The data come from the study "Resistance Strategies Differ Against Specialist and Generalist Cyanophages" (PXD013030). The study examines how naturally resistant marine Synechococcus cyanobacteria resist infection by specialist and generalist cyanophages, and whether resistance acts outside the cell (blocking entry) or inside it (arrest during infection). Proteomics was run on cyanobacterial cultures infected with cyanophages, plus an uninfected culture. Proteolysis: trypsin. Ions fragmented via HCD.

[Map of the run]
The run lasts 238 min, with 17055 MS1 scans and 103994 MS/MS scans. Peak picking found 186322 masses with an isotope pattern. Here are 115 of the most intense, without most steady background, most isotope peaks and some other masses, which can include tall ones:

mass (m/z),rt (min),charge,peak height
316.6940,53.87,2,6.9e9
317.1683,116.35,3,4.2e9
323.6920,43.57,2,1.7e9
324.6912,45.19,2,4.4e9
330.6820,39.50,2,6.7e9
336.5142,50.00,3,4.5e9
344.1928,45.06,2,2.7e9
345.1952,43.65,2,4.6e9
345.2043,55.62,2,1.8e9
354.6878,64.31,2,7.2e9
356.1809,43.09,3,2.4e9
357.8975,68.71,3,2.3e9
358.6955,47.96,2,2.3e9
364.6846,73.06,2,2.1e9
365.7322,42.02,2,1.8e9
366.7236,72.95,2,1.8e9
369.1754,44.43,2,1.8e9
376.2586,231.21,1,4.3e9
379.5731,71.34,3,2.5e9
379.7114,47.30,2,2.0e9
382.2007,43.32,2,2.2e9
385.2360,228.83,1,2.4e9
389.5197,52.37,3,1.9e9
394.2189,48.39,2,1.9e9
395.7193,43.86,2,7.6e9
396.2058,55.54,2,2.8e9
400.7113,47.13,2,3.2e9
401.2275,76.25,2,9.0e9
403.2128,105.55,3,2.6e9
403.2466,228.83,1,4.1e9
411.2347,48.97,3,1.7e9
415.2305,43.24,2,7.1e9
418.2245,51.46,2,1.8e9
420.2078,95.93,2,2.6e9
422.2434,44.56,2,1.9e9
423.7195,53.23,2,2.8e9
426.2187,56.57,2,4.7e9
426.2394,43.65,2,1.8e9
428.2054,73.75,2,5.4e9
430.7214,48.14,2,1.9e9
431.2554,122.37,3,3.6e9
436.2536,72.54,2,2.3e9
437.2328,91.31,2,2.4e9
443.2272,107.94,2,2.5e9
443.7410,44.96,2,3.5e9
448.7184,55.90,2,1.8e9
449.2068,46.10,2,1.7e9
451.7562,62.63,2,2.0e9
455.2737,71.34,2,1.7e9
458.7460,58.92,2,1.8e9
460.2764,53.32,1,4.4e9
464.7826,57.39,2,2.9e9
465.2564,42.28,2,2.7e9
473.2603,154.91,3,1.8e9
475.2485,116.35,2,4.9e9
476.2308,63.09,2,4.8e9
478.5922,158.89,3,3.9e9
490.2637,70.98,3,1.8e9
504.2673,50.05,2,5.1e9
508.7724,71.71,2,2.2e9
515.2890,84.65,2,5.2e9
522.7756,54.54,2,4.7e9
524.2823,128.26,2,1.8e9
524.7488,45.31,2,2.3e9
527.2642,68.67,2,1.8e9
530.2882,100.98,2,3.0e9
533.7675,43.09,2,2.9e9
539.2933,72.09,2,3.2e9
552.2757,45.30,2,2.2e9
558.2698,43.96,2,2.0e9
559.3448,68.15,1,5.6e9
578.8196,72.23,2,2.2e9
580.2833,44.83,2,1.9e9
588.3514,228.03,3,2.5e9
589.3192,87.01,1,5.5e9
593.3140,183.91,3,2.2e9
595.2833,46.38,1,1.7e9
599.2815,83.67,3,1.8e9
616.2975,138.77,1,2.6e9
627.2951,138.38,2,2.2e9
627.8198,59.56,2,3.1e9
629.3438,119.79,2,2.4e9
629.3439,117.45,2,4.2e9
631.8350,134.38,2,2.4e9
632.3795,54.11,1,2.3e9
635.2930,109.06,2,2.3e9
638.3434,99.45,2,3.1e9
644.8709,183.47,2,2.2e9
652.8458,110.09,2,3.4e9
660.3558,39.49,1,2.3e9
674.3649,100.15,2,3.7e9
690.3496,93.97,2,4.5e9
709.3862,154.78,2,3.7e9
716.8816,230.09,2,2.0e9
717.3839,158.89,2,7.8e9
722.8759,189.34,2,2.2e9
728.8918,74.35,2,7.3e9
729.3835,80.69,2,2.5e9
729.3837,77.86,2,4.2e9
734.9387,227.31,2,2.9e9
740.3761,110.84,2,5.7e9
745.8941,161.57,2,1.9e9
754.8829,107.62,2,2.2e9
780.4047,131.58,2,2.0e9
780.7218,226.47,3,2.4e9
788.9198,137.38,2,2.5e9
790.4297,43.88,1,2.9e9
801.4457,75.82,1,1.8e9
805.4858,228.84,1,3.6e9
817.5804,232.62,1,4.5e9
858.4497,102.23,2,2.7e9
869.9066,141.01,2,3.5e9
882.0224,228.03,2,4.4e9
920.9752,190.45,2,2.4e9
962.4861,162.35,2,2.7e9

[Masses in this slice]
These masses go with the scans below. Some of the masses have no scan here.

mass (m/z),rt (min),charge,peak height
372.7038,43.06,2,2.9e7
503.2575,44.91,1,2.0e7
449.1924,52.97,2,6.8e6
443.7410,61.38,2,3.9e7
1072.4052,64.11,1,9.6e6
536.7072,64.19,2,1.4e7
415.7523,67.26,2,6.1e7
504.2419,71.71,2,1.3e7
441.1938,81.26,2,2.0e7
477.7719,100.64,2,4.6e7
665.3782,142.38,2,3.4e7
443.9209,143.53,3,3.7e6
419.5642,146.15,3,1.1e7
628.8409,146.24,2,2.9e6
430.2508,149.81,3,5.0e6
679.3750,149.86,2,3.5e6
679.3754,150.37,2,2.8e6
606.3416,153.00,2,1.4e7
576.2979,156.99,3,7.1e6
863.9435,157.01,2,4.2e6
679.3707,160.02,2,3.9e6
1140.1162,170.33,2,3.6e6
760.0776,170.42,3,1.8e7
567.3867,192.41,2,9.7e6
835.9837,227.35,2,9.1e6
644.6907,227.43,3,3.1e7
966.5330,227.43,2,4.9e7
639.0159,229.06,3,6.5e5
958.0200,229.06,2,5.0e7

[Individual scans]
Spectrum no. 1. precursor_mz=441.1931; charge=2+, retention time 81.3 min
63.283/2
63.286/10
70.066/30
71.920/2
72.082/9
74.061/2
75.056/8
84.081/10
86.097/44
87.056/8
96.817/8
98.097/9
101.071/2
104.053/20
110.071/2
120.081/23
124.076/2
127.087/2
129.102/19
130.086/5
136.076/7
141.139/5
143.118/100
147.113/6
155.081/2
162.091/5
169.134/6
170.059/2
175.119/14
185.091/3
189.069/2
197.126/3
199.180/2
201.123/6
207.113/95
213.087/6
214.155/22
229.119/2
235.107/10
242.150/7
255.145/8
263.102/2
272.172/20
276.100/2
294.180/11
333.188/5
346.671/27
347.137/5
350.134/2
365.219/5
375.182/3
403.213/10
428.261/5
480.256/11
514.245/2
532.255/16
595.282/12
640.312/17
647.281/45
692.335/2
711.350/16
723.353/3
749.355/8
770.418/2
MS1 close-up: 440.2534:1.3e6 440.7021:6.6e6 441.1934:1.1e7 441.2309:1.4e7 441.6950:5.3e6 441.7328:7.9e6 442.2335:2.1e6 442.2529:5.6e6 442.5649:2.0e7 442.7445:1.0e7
Proposed sequence: SFDEMPR
Match probability: 99%
Peaks accounted for: P immonium 70.066, M immonium 104.053, F immonium 120.081, y(1) 175.119, a(2) 207.113, b(2) 235.107, y(2)-NH3 255.145, y(2) 272.172, b(3) 350.134, y(3) 403.213, y(4)-H2O 514.245, y(4) 532.255, y(5) 647.281

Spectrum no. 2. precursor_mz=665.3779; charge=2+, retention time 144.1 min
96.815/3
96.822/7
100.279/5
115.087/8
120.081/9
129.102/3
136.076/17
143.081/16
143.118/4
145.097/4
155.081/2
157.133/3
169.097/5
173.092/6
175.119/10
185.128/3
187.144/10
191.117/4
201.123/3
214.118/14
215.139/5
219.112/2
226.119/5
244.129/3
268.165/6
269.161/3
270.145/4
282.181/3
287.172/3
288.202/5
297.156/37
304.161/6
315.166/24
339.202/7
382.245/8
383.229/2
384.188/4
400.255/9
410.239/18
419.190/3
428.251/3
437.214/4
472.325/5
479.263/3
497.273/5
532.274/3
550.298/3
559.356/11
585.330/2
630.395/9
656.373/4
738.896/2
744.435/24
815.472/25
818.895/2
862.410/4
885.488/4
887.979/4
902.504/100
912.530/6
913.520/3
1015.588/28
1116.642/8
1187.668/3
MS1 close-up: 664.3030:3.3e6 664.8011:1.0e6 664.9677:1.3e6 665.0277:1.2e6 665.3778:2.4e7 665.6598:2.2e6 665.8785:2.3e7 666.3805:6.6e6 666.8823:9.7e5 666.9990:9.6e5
Proposed sequence: AAATISANASAIIR
Match probability: 99%
Peaks accounted for: a(2) 115.087, b(2) 143.081, int. AT-CO 145.097, int. AT-H2O 155.081, int. AI-CO 157.133, int. AT 173.092, y(1) 175.119, int. AI 185.128, int. TI-CO 187.144, int. IS 201.123, b(3) 214.118, int. TI 215.139, int. AAT-H2O 226.119, int. AAT 244.129, a(4) 287.172, y(2) 288.202, b(4)-H2O 297.156, b(4) 315.166, a(5) 400.255, b(5)-H2O 410.239, b(5) 428.251, y(4) 472.325, b(6)-H2O 497.273, y(5) 559.356, y(12)-H2O++ 585.330, y(6) 630.395, prec-H2O++ 656.373, y(7) 744.435, y(8) 815.472, y(9) 902.504, y(10) 1015.588, y(11) 1116.642, y(12) 1187.668

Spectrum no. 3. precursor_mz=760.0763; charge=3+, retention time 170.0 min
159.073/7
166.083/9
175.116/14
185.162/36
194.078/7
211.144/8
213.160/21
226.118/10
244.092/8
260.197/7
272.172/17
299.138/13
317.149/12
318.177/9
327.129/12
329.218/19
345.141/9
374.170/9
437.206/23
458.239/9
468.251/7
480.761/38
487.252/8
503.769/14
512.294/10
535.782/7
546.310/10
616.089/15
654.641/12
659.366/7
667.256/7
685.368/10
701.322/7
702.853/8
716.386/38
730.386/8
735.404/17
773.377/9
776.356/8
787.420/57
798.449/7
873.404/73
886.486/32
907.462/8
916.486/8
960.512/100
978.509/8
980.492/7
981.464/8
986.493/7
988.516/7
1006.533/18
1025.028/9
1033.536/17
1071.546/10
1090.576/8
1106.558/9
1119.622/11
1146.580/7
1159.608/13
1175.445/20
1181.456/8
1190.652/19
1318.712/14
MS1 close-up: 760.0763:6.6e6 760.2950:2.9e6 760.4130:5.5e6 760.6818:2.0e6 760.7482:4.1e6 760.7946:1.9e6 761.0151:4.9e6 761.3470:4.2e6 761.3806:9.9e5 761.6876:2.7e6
Proposed sequence: VLEQQLSHALAQPQFQAELK
Match probability: 90%
Peaks accounted for: b(2) 213.160, y(2) 260.197, b(8)++ 468.251, y(8)++ 480.761, b(9)++ 503.769, y(9)-H2O++ 535.782, int. PQFQAE 701.322, y(6) 735.404, y(8) 960.512, b(9)-H2O 988.516, b(9) 1006.533, y(18)-NH3++ 1025.028, y(18)++ 1033.536, y(9)-NH3 1071.546, b(10) 1119.622, y(10) 1159.608, b(11) 1190.652, b(12) 1318.712

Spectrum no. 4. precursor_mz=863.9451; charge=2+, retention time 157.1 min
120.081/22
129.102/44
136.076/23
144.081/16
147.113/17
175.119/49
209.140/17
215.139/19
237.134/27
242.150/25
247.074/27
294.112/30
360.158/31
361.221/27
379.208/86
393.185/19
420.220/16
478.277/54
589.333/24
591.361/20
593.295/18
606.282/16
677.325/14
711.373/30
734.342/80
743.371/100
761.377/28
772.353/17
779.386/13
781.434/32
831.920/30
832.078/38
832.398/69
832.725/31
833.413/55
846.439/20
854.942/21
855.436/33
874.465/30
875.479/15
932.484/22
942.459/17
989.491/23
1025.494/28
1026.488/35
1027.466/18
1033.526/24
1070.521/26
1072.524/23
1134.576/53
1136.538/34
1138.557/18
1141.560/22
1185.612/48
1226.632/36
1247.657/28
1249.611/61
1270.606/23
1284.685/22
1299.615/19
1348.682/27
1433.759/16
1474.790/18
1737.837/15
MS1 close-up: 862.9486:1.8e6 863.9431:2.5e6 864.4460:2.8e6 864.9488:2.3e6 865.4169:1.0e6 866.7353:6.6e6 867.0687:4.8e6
Proposed sequence: LQHVLM[Oxidation]DLGDLDSVR
Match probability: 99%
Peaks accounted for: y(1) 175.119, b(2) 242.150, y(3) 361.221, b(3) 379.208, b(4) 478.277, y(5) 589.333, b(5) 591.361, y(13)-CH4SO++ 711.373, y(13)++ 743.371, y(7) 761.377, prec-H2O++ 854.942, prec-NH3++ 855.436, y(8) 874.465, y(9) 989.491, y(10)-CH4SO 1072.524, y(10) 1136.538, b(10) 1138.557, y(11)-CH4SO 1185.612, y(11) 1249.611, y(12)-CH4SO 1284.685, y(12) 1348.682

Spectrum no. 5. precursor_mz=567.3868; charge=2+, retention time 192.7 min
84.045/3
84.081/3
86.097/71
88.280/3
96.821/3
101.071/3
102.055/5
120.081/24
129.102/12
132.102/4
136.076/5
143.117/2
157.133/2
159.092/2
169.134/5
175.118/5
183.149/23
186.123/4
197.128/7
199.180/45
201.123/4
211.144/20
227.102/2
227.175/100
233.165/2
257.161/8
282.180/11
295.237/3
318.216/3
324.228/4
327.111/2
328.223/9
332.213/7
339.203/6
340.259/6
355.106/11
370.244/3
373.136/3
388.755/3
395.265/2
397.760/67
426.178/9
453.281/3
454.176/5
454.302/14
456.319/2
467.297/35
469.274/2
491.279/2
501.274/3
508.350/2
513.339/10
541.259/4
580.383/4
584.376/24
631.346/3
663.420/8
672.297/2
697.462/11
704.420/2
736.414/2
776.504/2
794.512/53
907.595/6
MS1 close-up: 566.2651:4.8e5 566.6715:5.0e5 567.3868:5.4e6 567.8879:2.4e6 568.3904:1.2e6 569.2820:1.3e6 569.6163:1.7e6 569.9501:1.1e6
Proposed sequence: LLLPLAGKPVI
Match probability: 99%
Peaks accounted for: K-NH3 immonium 84.081, L/I immonium 86.097, y(1) 132.102, int. PV-CO 169.134, int. LP-CO 183.149, int. GK 186.123, int. PV 197.128, a(2) 199.180, int. LP 211.144, b(2) 227.175, int. AGK 257.161, int. PLA 282.180, int. LLP 324.228, y(3) 328.223, int. PLAG 339.203, b(3) 340.259, int. LAGK 370.244, b(8)-NH3++ 395.265, y(8)++ 397.760, y(9)++ 454.302, y(4) 456.319, int. PLAGK 467.297, y(5) 513.339, y(6) 584.376, y(7) 697.462, y(8) 794.512, y(9) 907.595

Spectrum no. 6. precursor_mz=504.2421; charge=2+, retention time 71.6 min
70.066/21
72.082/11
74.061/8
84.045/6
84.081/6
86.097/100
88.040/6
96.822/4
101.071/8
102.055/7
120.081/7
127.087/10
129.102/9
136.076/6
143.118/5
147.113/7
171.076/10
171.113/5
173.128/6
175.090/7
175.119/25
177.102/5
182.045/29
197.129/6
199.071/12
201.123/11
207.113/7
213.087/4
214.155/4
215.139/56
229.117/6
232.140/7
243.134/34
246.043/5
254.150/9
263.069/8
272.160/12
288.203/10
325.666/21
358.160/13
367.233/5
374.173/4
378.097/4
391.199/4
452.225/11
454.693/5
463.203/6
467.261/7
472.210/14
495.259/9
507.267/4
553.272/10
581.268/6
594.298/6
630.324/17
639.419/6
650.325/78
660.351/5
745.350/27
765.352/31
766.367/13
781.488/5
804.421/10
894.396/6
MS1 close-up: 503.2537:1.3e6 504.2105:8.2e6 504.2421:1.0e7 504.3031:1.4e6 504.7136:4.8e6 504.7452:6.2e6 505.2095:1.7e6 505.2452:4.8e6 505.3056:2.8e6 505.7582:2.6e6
Proposed sequence: LEDPTGYGR
Match probability: 99%
Peaks accounted for: P immonium 70.066, T immonium 74.061, E-H2O immonium 84.045, L/I immonium 86.097, D immonium 88.040, E immonium 102.055, Y immonium 136.076, y(1) 175.119, int. DP 213.087, a(2) 215.139, y(2) 232.140, b(2) 243.134, y(6)++ 325.666, b(3) 358.160, y(7)-H2O++ 374.173, y(4) 452.225, y(5) 553.272, y(6) 650.325, y(7) 765.352, y(8) 894.396

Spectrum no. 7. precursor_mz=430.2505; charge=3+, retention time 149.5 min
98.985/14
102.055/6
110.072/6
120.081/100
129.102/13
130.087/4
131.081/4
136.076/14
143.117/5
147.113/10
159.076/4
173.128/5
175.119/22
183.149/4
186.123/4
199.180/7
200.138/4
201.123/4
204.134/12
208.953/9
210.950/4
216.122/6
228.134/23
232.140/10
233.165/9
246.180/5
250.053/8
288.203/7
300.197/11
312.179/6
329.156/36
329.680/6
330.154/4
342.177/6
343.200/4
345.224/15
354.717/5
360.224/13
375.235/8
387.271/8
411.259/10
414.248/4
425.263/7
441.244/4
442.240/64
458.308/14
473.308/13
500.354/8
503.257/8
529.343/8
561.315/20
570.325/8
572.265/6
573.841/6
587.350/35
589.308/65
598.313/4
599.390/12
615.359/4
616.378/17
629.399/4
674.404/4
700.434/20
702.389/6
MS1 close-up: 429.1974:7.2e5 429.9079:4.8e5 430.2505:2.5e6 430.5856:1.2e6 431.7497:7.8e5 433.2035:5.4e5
Proposed sequence: RGDLFLNLNVK
Match probability: 99%
Peaks accounted for: F immonium 120.081, y(1)-H2O 129.102, y(1)-NH3 130.087, y(1) 147.113, int. LN-CO 200.138, int. LN 228.134, y(2) 246.180, b(3) 329.156, int. NLN 342.177, y(3)-NH3 343.200, y(3) 360.224, a(4) 414.248, int. NLNV 441.244, b(4) 442.240, y(4) 473.308, a(5) 561.315, y(5)-NH3 570.325, y(5) 587.350, b(5) 589.308, y(6) 700.434, b(6) 702.389

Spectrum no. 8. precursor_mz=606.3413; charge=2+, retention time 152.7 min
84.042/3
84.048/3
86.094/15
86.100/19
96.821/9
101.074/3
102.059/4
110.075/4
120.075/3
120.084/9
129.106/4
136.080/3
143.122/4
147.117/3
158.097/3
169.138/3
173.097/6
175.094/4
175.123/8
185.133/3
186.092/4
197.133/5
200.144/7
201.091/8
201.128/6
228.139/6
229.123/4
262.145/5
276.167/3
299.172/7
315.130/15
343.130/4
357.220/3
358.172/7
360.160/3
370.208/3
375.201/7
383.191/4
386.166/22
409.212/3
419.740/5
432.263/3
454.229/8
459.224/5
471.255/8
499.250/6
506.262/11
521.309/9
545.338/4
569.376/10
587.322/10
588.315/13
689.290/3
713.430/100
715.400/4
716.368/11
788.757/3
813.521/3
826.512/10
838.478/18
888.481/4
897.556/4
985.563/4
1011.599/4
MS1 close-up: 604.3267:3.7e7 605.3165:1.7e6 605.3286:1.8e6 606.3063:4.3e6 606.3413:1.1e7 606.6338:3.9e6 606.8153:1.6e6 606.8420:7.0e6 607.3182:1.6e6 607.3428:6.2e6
Proposed sequence: AENALPAILSGR
Match probability: 99%
Peaks accounted for: L/I immonium 86.094, int. NAL 299.172, b(3) 315.130, y(7)++ 357.220, a(4) 358.172, b(4) 386.166, y(4) 432.263, a(5) 471.255, b(5) 499.250, y(5) 545.338, y(7) 713.430, y(8) 826.512, y(9) 897.556, y(10) 1011.599

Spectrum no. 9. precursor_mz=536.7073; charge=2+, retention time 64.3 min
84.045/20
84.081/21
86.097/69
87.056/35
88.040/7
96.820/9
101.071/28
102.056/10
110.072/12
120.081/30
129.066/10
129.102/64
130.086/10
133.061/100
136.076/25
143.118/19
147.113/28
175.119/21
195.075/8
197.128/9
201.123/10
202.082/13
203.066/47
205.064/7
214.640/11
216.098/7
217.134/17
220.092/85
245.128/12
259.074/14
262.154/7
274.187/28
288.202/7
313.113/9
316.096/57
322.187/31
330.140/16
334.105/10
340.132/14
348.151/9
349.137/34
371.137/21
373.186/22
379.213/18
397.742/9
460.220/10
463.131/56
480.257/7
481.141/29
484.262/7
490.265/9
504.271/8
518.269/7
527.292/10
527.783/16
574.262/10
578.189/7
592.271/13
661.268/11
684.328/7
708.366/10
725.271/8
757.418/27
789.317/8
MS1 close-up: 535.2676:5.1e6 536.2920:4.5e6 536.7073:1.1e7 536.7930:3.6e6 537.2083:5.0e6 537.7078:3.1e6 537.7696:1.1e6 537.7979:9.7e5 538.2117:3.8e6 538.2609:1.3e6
Proposed sequence: EM[Oxidation]GM[Oxidation]PFQSN
Match probability: 99%
Peaks accounted for: E-H2O immonium 84.045, N immonium 87.056, Q immonium 101.071, a(1) 102.056, F immonium 120.081, y(1) 133.061, y(2)-H2O 202.082, y(2)-NH3 203.066, y(2) 220.092, b(2)-H2O 259.074, b(3)-H2O 316.096, y(3)-H2O 330.140, b(3) 334.105, y(3) 348.151, int. PFQ 373.186, int. PFQS 460.220, b(4)-H2O 463.131, b(4) 481.141, y(5)-H2O 574.262, b(5) 578.189, y(5) 592.271, b(6)-CH4SO 661.268, b(6) 725.271, b(7)-CH4SO 789.317

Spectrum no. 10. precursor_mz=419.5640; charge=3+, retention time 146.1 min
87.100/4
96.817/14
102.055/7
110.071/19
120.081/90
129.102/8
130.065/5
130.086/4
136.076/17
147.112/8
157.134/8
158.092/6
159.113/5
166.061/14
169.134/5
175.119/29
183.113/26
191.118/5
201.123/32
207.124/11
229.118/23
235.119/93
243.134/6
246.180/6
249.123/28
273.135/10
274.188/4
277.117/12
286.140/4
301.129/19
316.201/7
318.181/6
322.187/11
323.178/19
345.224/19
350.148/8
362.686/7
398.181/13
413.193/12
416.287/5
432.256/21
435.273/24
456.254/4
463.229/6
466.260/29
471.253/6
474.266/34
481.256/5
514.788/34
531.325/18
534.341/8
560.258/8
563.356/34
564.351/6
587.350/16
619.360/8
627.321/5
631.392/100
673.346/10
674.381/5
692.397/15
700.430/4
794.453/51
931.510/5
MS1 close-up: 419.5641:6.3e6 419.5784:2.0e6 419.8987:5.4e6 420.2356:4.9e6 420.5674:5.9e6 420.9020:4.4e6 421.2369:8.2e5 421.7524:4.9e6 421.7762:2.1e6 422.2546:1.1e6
Proposed sequence: LDPHYPVLFR
Match probability: 99%
Peaks accounted for: H immonium 110.071, F immonium 120.081, Y immonium 136.076, y(1)-NH3 158.092, y(1) 175.119, a(2) 201.123, int. PH-CO 207.124, b(2) 229.118, int. PH 235.119, int. HY-CO 273.135, int. HY 301.129, y(5)++ 316.201, y(2) 322.187, int. DPH 350.148, int. PHY 398.181, y(3) 435.273, b(4) 463.229, y(7)++ 466.260, y(8)++ 514.788, y(4) 534.341, y(5) 631.392, y(6) 794.453, y(7) 931.510

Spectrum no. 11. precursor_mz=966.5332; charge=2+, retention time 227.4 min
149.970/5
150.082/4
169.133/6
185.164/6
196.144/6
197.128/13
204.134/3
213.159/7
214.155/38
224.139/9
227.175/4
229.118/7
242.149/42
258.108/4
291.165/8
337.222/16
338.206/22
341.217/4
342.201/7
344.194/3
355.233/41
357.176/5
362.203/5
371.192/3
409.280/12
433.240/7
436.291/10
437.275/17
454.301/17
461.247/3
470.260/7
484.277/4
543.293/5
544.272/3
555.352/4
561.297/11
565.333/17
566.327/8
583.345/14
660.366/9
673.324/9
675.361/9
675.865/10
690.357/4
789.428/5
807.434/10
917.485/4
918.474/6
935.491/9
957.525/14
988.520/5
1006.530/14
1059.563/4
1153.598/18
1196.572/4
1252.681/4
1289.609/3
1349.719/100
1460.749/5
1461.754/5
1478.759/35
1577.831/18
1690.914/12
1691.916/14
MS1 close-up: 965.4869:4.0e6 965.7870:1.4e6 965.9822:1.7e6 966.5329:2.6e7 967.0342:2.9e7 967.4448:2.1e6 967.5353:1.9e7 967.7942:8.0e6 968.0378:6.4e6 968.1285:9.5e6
Proposed sequence: QILVEPVFAQFVQAASGK
Match probability: 99%
Peaks accounted for: int. PV-CO 169.133, int. LV-CO 185.164, int. PV 197.128, y(2) 204.134, int. LV 213.159, a(2) 214.155, b(2)-H2O 224.139, int. IL 227.175, int. VE 229.118, b(2) 242.149, y(3) 291.165, b(3)-H2O 337.222, b(3)-NH3 338.206, int. LVE 342.201, y(4)-H2O 344.194, b(3) 355.233, y(4) 362.203, y(5) 433.240, b(4)-H2O 436.291, b(4)-NH3 437.275, b(4) 454.301, y(6)-H2O 543.293, y(6)-NH3 544.272, a(5) 555.352, y(6) 561.297, b(5)-H2O 565.333, b(5) 583.345, y(7) 660.366, y(13)++ 675.361, y(13)++ isotope 675.865, int. PVFAQF 690.357, y(8) 807.434, y(9)-H2O 917.485, y(9)-NH3 918.474, y(9) 935.491, prec-H2O++ 957.525, y(10)-H2O 988.520, y(10) 1006.530, y(11) 1153.598, y(13) 1349.719, y(14)-H2O 1460.749, y(14)-H2O isotope 1461.754, y(14) 1478.759, y(15) 1577.831, y(16) 1690.914, y(16) isotope 1691.916

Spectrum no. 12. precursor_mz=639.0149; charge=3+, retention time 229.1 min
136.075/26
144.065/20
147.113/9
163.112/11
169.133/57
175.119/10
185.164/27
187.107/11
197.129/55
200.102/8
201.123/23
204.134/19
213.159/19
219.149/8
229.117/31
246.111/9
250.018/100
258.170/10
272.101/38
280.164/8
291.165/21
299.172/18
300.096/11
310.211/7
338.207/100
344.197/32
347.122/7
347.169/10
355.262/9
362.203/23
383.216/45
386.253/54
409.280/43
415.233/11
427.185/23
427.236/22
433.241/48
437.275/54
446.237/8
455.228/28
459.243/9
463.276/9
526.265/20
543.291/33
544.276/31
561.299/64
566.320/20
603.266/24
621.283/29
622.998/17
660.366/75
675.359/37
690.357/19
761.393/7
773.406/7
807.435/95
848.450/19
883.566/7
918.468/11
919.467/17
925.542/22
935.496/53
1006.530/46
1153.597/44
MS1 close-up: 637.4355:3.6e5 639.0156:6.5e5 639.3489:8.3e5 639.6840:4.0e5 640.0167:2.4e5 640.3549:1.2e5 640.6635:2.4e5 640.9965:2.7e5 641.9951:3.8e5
Against scan 11, the neutral mass is about 17.03 Da lighter. Shared peaks include scan 11's y(5), y(6), y(7), y(8), y(9), y(10), y(11) and y(13)++. Shifted by that mass: scan 11's b(3) to 338.207, b(4) to 437.275, b(5) to 566.320.
Proposed sequence: [Gln->pyro-Glu]-QILVEPVFAQFVQAASGK
Match probability: 99%
Peaks accounted for: y(1) 147.113, int. LV-CO 185.164, y(2)-NH3 187.107, a(2) 197.129, int. AQ 200.102, int. VE-CO 201.123, y(2) 204.134, int. LV 213.159, int. VE 229.117, y(3) 291.165, int. VQA 299.172, a(3) 310.211, b(3) 338.207, int. PVF 344.197, int. FAQ 347.169, y(4) 362.203, a(4) 409.280, y(5)-H2O 415.233, y(5) 433.241, b(4) 437.275, int. VFAQ 446.237, y(9)-H2O++ 459.243, y(6)-H2O 543.291, y(6)-NH3 544.276, y(6) 561.299, b(5) 566.320, y(7) 660.366, y(13)++ 675.359, int. PVFAQF 690.357, y(8) 807.435, y(9)-NH3 918.468, y(9) 935.496, y(10) 1006.530, y(11) 1153.597

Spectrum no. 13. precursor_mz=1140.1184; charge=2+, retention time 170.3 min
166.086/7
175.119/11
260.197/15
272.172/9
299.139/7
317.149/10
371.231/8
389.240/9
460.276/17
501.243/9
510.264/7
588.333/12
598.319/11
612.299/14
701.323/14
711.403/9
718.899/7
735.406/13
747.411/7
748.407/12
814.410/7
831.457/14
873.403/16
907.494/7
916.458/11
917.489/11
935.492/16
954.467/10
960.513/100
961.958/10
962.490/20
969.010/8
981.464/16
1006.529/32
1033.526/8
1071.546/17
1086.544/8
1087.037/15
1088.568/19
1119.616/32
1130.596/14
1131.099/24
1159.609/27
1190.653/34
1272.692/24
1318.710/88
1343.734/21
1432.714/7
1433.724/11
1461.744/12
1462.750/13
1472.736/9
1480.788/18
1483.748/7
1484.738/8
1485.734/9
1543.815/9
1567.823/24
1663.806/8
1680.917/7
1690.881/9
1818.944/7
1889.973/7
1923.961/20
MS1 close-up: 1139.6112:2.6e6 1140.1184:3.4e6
Proposed sequence: VLEQQLSHALAQPQFQAELK via the M+1 peak
Match probability: 99%
Peaks accounted for: y(2) 260.197, y(3)-H2O 371.231, y(3) 389.240, y(4) 460.276, int. QPQF 501.243, y(5) 588.333, b(5) 598.319, int. PQFQAE 701.323, b(6) 711.403, y(6) 735.406, a(8) 907.494, b(8)-H2O 917.489, b(8) 935.492, y(8) 960.513, y(17)++ 969.010, b(9) 1006.529, y(18)++ 1033.526, y(9)-NH3 1071.546, y(9) 1088.568, b(10) 1119.616, prec-H2O++ 1130.596, prec-NH3++ 1131.099, y(10) 1159.609, b(11) 1190.653, y(11) 1272.692, b(12) 1318.710, y(12) 1343.734, y(13) 1480.788, b(14) 1543.815, y(14) 1567.823, y(15) 1680.917, b(15) 1690.881, b(16) 1818.944, b(17) 1889.973

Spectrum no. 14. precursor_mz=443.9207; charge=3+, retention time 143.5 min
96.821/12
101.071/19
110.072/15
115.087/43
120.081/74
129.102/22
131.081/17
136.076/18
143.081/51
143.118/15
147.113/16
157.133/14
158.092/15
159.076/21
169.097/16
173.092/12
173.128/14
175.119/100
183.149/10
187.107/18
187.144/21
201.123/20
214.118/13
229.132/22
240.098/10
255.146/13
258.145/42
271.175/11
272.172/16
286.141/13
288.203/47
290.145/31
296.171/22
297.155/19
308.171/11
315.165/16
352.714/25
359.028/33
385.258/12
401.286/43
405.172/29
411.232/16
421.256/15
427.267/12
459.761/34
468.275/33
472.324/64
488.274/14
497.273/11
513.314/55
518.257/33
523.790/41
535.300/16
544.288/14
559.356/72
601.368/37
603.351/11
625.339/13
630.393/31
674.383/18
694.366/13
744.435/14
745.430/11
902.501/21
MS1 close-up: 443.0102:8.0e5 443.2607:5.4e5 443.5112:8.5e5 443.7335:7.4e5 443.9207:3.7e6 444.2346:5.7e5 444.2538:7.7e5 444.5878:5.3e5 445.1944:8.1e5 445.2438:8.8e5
Same neutral mass as scan 2, at another charge. Recurring here: scan 2's b(4), y(1), y(2), y(4), y(5), y(6), y(7) and y(9).
Proposed sequence: AAATISANASAIIR
Match probability: 99%
Peaks accounted for: a(2) 115.087, b(2) 143.081, y(1)-NH3 158.092, y(1) 175.119, b(3) 214.118, y(2)-NH3 271.175, y(2) 288.203, b(4)-H2O 297.155, b(4) 315.165, y(3) 401.286, y(4) 472.324, b(6)-H2O 497.273, y(5) 559.356, y(6) 630.393, y(7) 744.435, y(9) 902.501

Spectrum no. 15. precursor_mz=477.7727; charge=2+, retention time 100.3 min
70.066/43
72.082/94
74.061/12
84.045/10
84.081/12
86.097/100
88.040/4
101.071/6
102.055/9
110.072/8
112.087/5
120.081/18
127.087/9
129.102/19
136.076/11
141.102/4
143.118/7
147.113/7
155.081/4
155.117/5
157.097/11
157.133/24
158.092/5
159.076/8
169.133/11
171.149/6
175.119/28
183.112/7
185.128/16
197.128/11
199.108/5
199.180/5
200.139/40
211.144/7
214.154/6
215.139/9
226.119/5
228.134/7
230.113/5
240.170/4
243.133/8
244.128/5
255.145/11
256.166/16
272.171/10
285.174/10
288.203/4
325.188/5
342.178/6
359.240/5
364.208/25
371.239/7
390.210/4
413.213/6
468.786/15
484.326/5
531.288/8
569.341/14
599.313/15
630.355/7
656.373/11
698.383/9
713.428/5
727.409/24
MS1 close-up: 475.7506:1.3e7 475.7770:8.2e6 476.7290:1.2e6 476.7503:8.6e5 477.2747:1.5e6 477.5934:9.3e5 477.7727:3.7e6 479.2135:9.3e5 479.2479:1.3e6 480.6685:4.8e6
Proposed sequence: none found

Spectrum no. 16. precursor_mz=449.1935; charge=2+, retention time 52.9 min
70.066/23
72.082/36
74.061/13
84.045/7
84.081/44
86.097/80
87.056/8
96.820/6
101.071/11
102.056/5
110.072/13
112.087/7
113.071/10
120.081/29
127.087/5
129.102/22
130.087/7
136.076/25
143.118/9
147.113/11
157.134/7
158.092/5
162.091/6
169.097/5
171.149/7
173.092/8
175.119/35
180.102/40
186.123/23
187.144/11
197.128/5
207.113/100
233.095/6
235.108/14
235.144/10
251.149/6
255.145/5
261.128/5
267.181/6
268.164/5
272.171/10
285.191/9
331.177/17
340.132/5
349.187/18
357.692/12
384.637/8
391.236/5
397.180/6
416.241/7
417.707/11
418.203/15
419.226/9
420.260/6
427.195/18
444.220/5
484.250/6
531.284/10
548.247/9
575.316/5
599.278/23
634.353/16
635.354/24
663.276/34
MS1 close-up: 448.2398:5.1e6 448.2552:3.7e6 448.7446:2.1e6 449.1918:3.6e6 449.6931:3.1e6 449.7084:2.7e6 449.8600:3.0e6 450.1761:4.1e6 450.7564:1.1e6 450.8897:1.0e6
Against scan 1, the neutral mass is about 16.00 Da heavier. The peaks in common include scan 1's b(2), y(1) and y(2). Moved by the same mass: that scan's y(4) to 548.247, y(5) to 663.276.
Proposed sequence: SFDEM[Oxidation]PR
Match probability: 98%
Peaks accounted for: P immonium 70.066, E-H2O immonium 84.045, E immonium 102.056, R-NH3 immonium 112.087, F immonium 120.081, y(1)-NH3 158.092, y(1) 175.119, a(2) 207.113, b(2) 235.108, y(2)-NH3 255.145, y(2) 272.171, y(4)-CH4SO 484.250, y(4) 548.247, y(5)-CH4SO 599.278, y(5) 663.276

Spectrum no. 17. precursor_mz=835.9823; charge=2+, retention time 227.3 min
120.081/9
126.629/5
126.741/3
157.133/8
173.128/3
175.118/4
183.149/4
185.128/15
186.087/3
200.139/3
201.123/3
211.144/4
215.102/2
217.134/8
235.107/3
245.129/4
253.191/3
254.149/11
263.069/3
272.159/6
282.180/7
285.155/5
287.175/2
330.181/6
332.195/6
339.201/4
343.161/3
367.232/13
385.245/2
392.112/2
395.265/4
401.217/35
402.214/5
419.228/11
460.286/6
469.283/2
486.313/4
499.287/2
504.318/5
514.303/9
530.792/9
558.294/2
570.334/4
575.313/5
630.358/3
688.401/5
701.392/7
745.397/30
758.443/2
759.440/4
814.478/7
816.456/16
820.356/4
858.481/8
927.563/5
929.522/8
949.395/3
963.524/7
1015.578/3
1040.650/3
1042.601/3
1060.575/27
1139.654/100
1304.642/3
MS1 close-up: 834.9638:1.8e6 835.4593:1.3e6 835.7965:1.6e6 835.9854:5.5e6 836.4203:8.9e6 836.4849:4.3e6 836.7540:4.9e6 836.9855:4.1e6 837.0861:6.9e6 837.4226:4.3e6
Proposed sequence: ALFSIPLALPGTPFAR
Match probability: 99%
Peaks accounted for: F immonium 120.081, a(2) 157.133, int. SI-CO 173.128, y(1) 175.118, int. IP-CO 183.149, b(2) 185.128, int. SI 201.123, int. IP 211.144, int. PF-CO 217.134, int. FS 235.107, int. PF 245.129, int. PLA 282.180, b(3) 332.195, int. ALPG 339.201, int. IPLA 395.265, b(4)-H2O 401.217, b(4) 419.228, b(5)-H2O 514.303, y(11)++ 570.334, y(7) 745.397, y(8) 858.481, y(9) 929.522, y(10) 1042.601, y(11) 1139.654

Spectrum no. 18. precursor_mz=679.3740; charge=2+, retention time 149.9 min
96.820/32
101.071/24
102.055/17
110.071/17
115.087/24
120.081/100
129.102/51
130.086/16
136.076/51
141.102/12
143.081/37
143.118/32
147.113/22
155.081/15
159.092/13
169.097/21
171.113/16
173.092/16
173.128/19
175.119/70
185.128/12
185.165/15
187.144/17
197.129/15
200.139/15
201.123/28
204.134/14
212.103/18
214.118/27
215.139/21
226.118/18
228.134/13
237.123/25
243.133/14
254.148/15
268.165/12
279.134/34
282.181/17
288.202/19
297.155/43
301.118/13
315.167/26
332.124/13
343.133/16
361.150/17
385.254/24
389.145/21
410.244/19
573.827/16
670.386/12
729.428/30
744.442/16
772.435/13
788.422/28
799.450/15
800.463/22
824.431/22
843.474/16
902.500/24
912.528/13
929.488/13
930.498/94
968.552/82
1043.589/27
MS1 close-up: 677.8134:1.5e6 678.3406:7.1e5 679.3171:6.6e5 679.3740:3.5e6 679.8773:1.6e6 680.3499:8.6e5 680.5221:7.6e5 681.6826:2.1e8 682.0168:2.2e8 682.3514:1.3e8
Against scan 2, this peptide measures about 27.99 Da heavier. Shared peaks include that scan's b(2), b(3), b(4), y(1) and y(2). Shifted by that mass: that scan's y(7) to 772.435, y(8) to 843.474, y(9) to 930.498, y(10) to 1043.589.
Proposed sequence: AAATISANAS[Formyl]AIIR
Match probability: 80%
Peaks accounted for: a(2) 115.087, b(2) 143.081, y(1) 175.119, b(3) 214.118, y(2) 288.202, b(4)-H2O 297.155, b(4) 315.167, b(5)-H2O 410.244, y(7) 772.435, y(8) 843.474, y(9) 930.498, y(10) 1043.589

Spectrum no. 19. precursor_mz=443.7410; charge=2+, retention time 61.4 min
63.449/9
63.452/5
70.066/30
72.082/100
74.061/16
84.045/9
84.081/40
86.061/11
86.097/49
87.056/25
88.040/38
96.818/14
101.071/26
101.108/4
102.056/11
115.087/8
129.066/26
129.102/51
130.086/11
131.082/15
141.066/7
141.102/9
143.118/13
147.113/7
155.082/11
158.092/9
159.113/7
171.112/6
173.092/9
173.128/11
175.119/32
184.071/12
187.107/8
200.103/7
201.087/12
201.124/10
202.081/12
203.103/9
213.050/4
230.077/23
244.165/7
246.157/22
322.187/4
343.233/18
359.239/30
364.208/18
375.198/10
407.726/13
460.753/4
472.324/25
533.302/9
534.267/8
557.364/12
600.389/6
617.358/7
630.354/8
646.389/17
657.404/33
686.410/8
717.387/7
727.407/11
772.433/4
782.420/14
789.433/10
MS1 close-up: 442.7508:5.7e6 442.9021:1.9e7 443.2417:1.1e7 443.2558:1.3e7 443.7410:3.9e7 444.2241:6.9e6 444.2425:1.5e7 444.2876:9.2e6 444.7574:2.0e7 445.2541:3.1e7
Proposed sequence: NDGQLLAR
Match probability: 99%
Peaks accounted for: Q-NH3 immonium 84.045, L/I immonium 86.097, a(1) 87.056, D immonium 88.040, Q immonium 101.071, y(1)-NH3 158.092, y(1) 175.119, a(2) 202.081, b(2)-NH3 213.050, b(2) 230.077, y(2) 246.157, y(3) 359.239, y(4) 472.324, y(5) 600.389, y(6) 657.404, y(7) 772.433

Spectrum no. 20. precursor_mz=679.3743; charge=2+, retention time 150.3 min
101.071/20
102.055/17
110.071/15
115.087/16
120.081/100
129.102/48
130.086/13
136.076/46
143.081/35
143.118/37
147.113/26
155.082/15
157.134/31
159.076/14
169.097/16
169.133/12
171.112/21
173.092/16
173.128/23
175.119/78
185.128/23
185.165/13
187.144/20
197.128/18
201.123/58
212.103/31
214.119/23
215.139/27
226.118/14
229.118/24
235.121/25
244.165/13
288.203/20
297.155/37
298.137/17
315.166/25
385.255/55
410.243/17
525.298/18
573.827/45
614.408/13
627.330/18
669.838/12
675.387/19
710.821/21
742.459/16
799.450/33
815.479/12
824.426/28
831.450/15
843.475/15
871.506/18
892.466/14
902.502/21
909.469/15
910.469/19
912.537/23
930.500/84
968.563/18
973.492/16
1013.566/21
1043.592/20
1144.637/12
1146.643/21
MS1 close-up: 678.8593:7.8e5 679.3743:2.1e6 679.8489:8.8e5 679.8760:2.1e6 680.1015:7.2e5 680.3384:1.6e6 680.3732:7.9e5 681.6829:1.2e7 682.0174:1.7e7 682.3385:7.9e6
Relative to scan 2, this peptide measures about 27.99 Da heavier. Recurring here: that scan's b(2), b(3), b(4), y(1), y(2) and y(8). Shifted by that mass: scan 2's y(9) to 930.500, y(10) to 1043.592, y(11) to 1144.637.
Proposed sequence: AAATIS[Formyl]ANASAIIR
Match probability: 55%
Other contenders: AAATISANAS[Formyl]AIIR (prob. 30%)
Positional isomers that this scan does not fully resolve.
Peaks accounted for, assuming the first: a(2) 115.087, b(2) 143.081, y(1) 175.119, b(3) 214.119, y(2) 288.203, b(4)-H2O 297.155, b(4) 315.166, b(5)-H2O 410.243, y(8) 815.479, y(9) 930.500, y(10) 1043.592, y(11) 1144.637

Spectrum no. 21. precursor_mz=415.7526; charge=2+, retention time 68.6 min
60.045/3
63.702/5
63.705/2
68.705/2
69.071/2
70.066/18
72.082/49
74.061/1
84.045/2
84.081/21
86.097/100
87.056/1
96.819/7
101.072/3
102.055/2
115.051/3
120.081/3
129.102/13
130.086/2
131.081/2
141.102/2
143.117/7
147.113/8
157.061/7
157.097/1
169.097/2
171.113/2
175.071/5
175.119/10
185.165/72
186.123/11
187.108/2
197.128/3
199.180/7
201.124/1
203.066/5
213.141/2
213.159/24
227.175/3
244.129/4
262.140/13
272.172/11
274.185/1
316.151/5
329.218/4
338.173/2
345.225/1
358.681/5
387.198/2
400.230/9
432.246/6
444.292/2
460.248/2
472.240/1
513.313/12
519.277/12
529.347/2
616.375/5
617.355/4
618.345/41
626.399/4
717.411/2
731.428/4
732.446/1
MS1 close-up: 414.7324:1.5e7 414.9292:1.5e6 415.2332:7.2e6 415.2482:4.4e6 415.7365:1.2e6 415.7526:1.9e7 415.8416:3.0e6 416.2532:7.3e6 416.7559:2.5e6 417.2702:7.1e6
Proposed sequence: VIVSGIDK
Match probability: 99%
Peaks accounted for: S immonium 60.045, V immonium 72.082, K-NH3 immonium 84.081, L/I immonium 86.097, y(1)-H2O 129.102, y(1)-NH3 130.086, int. GI-CO 143.117, y(1) 147.113, int. VS-H2O 169.097, int. GI 171.113, a(2) 185.165, int. VS 187.108, b(2) 213.159, y(2)-H2O 244.129, y(2) 262.140, y(4) 432.246, y(5) 519.277, y(6) 618.345, y(7) 731.428
Likely interfering peptide: SDLLQPR (2+, m/z 414.73): y(1) 175.119, b(2) 203.066, y(2) 272.172, b(3) 316.151, y(3) 400.230, y(4) 513.313, y(5) 626.399

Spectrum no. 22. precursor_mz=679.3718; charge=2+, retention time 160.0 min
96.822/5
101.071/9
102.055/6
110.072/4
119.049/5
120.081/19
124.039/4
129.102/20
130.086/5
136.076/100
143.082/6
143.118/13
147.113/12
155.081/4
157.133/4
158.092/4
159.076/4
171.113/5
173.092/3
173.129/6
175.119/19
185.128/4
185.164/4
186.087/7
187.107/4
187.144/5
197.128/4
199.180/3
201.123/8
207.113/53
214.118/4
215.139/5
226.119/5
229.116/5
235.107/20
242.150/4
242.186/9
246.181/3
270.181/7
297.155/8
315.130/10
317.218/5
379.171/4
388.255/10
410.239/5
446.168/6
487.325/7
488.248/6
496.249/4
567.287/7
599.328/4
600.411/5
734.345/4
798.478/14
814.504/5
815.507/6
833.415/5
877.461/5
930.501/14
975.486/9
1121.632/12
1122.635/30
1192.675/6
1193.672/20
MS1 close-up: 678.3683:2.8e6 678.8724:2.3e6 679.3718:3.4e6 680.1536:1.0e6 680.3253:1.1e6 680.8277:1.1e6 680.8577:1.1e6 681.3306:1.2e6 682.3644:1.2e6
Proposed sequence: AAATIS[Formyl]ANASAIIR
Match probability: 20%
Other contenders: AAATISANAS[Formyl]AIIR (prob. 15%)
Positional isomers that this scan does not fully resolve.
Peaks accounted for, assuming the first: b(2) 143.082, y(1)-NH3 158.092, y(1) 175.119, b(3) 214.118, b(4)-H2O 297.155, b(5)-H2O 410.239, y(12)-H2O++ 599.328, y(9) 930.501

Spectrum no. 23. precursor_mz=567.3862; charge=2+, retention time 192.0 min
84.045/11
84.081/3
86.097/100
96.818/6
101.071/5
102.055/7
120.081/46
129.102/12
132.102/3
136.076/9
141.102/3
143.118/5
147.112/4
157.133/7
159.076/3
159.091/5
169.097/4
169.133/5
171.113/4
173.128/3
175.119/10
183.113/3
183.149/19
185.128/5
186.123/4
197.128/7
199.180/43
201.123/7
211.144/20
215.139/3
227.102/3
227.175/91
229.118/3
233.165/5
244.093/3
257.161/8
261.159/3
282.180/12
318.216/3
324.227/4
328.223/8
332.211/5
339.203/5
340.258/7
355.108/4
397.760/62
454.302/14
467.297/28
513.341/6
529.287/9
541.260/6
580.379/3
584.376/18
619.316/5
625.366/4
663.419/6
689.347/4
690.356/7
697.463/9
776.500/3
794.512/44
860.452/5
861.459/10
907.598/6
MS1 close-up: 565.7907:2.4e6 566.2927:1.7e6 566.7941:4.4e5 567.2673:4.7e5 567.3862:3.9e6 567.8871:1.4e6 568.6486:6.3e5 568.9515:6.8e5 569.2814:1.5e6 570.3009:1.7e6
Same precursor as scan 5. Recurring here: scan 5's y(3), y(5), y(6), y(7), y(8), y(8)++, y(9) and y(9)++.
Proposed sequence: LLLPLAGKPVI
Match probability: 99%
Peaks accounted for: K-NH3 immonium 84.081, L/I immonium 86.097, y(1) 132.102, int. LA-CO 157.133, int. PV-CO 169.133, int. LP-CO 183.149, int. LA 185.128, int. GK 186.123, int. PV 197.128, a(2) 199.180, int. LP 211.144, b(2) 227.175, int. AGK 257.161, int. PLA 282.180, int. LLP 324.227, y(3) 328.223, int. PLAG 339.203, b(3) 340.258, y(8)++ 397.760, y(9)++ 454.302, int. PLAGK 467.297, y(5) 513.341, y(6) 584.376, y(7) 697.463, y(8) 794.512, y(9) 907.598

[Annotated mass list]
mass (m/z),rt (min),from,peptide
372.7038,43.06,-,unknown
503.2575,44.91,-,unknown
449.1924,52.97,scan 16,SFDEM[Oxidation]PR
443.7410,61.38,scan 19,NDGQLLAR
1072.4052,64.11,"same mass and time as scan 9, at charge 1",EM[Oxidation]GM[Oxidation]PFQSN
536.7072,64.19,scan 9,EM[Oxidation]GM[Oxidation]PFQSN
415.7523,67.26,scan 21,VIVSGIDK
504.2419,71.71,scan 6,LEDPTGYGR
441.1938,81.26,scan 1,SFDEMPR
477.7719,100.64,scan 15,unknown
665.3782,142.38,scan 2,AAATISANASAIIR
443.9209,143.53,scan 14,AAATISANASAIIR
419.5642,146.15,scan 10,LDPHYPVLFR
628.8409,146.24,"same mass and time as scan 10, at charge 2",LDPHYPVLFR
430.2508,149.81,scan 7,RGDLFLNLNVK
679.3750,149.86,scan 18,AAATISANAS[Formyl]AIIR (uncertain)
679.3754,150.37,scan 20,AAATIS[Formyl]ANASAIIR (site uncertain)
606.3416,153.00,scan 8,AENALPAILSGR
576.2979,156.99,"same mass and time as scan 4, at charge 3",LQHVLM[Oxidation]DLGDLDSVR
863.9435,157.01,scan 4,LQHVLM[Oxidation]DLGDLDSVR
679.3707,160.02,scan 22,AAATIS[Formyl]ANASAIIR (only a guess)
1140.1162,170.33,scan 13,VLEQQLSHALAQPQFQAELK via the M+1 peak
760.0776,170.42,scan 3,VLEQQLSHALAQPQFQAELK
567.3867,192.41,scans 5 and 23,LLLPLAGKPVI
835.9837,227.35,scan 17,ALFSIPLALPGTPFAR
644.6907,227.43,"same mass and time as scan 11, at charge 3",QILVEPVFAQFVQAASGK
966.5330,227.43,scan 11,QILVEPVFAQFVQAASGK
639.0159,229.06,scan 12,[Gln->pyro-Glu]-QILVEPVFAQFVQAASGK
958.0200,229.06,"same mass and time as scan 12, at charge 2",[Gln->pyro-Glu]-QILVEPVFAQFVQAASGK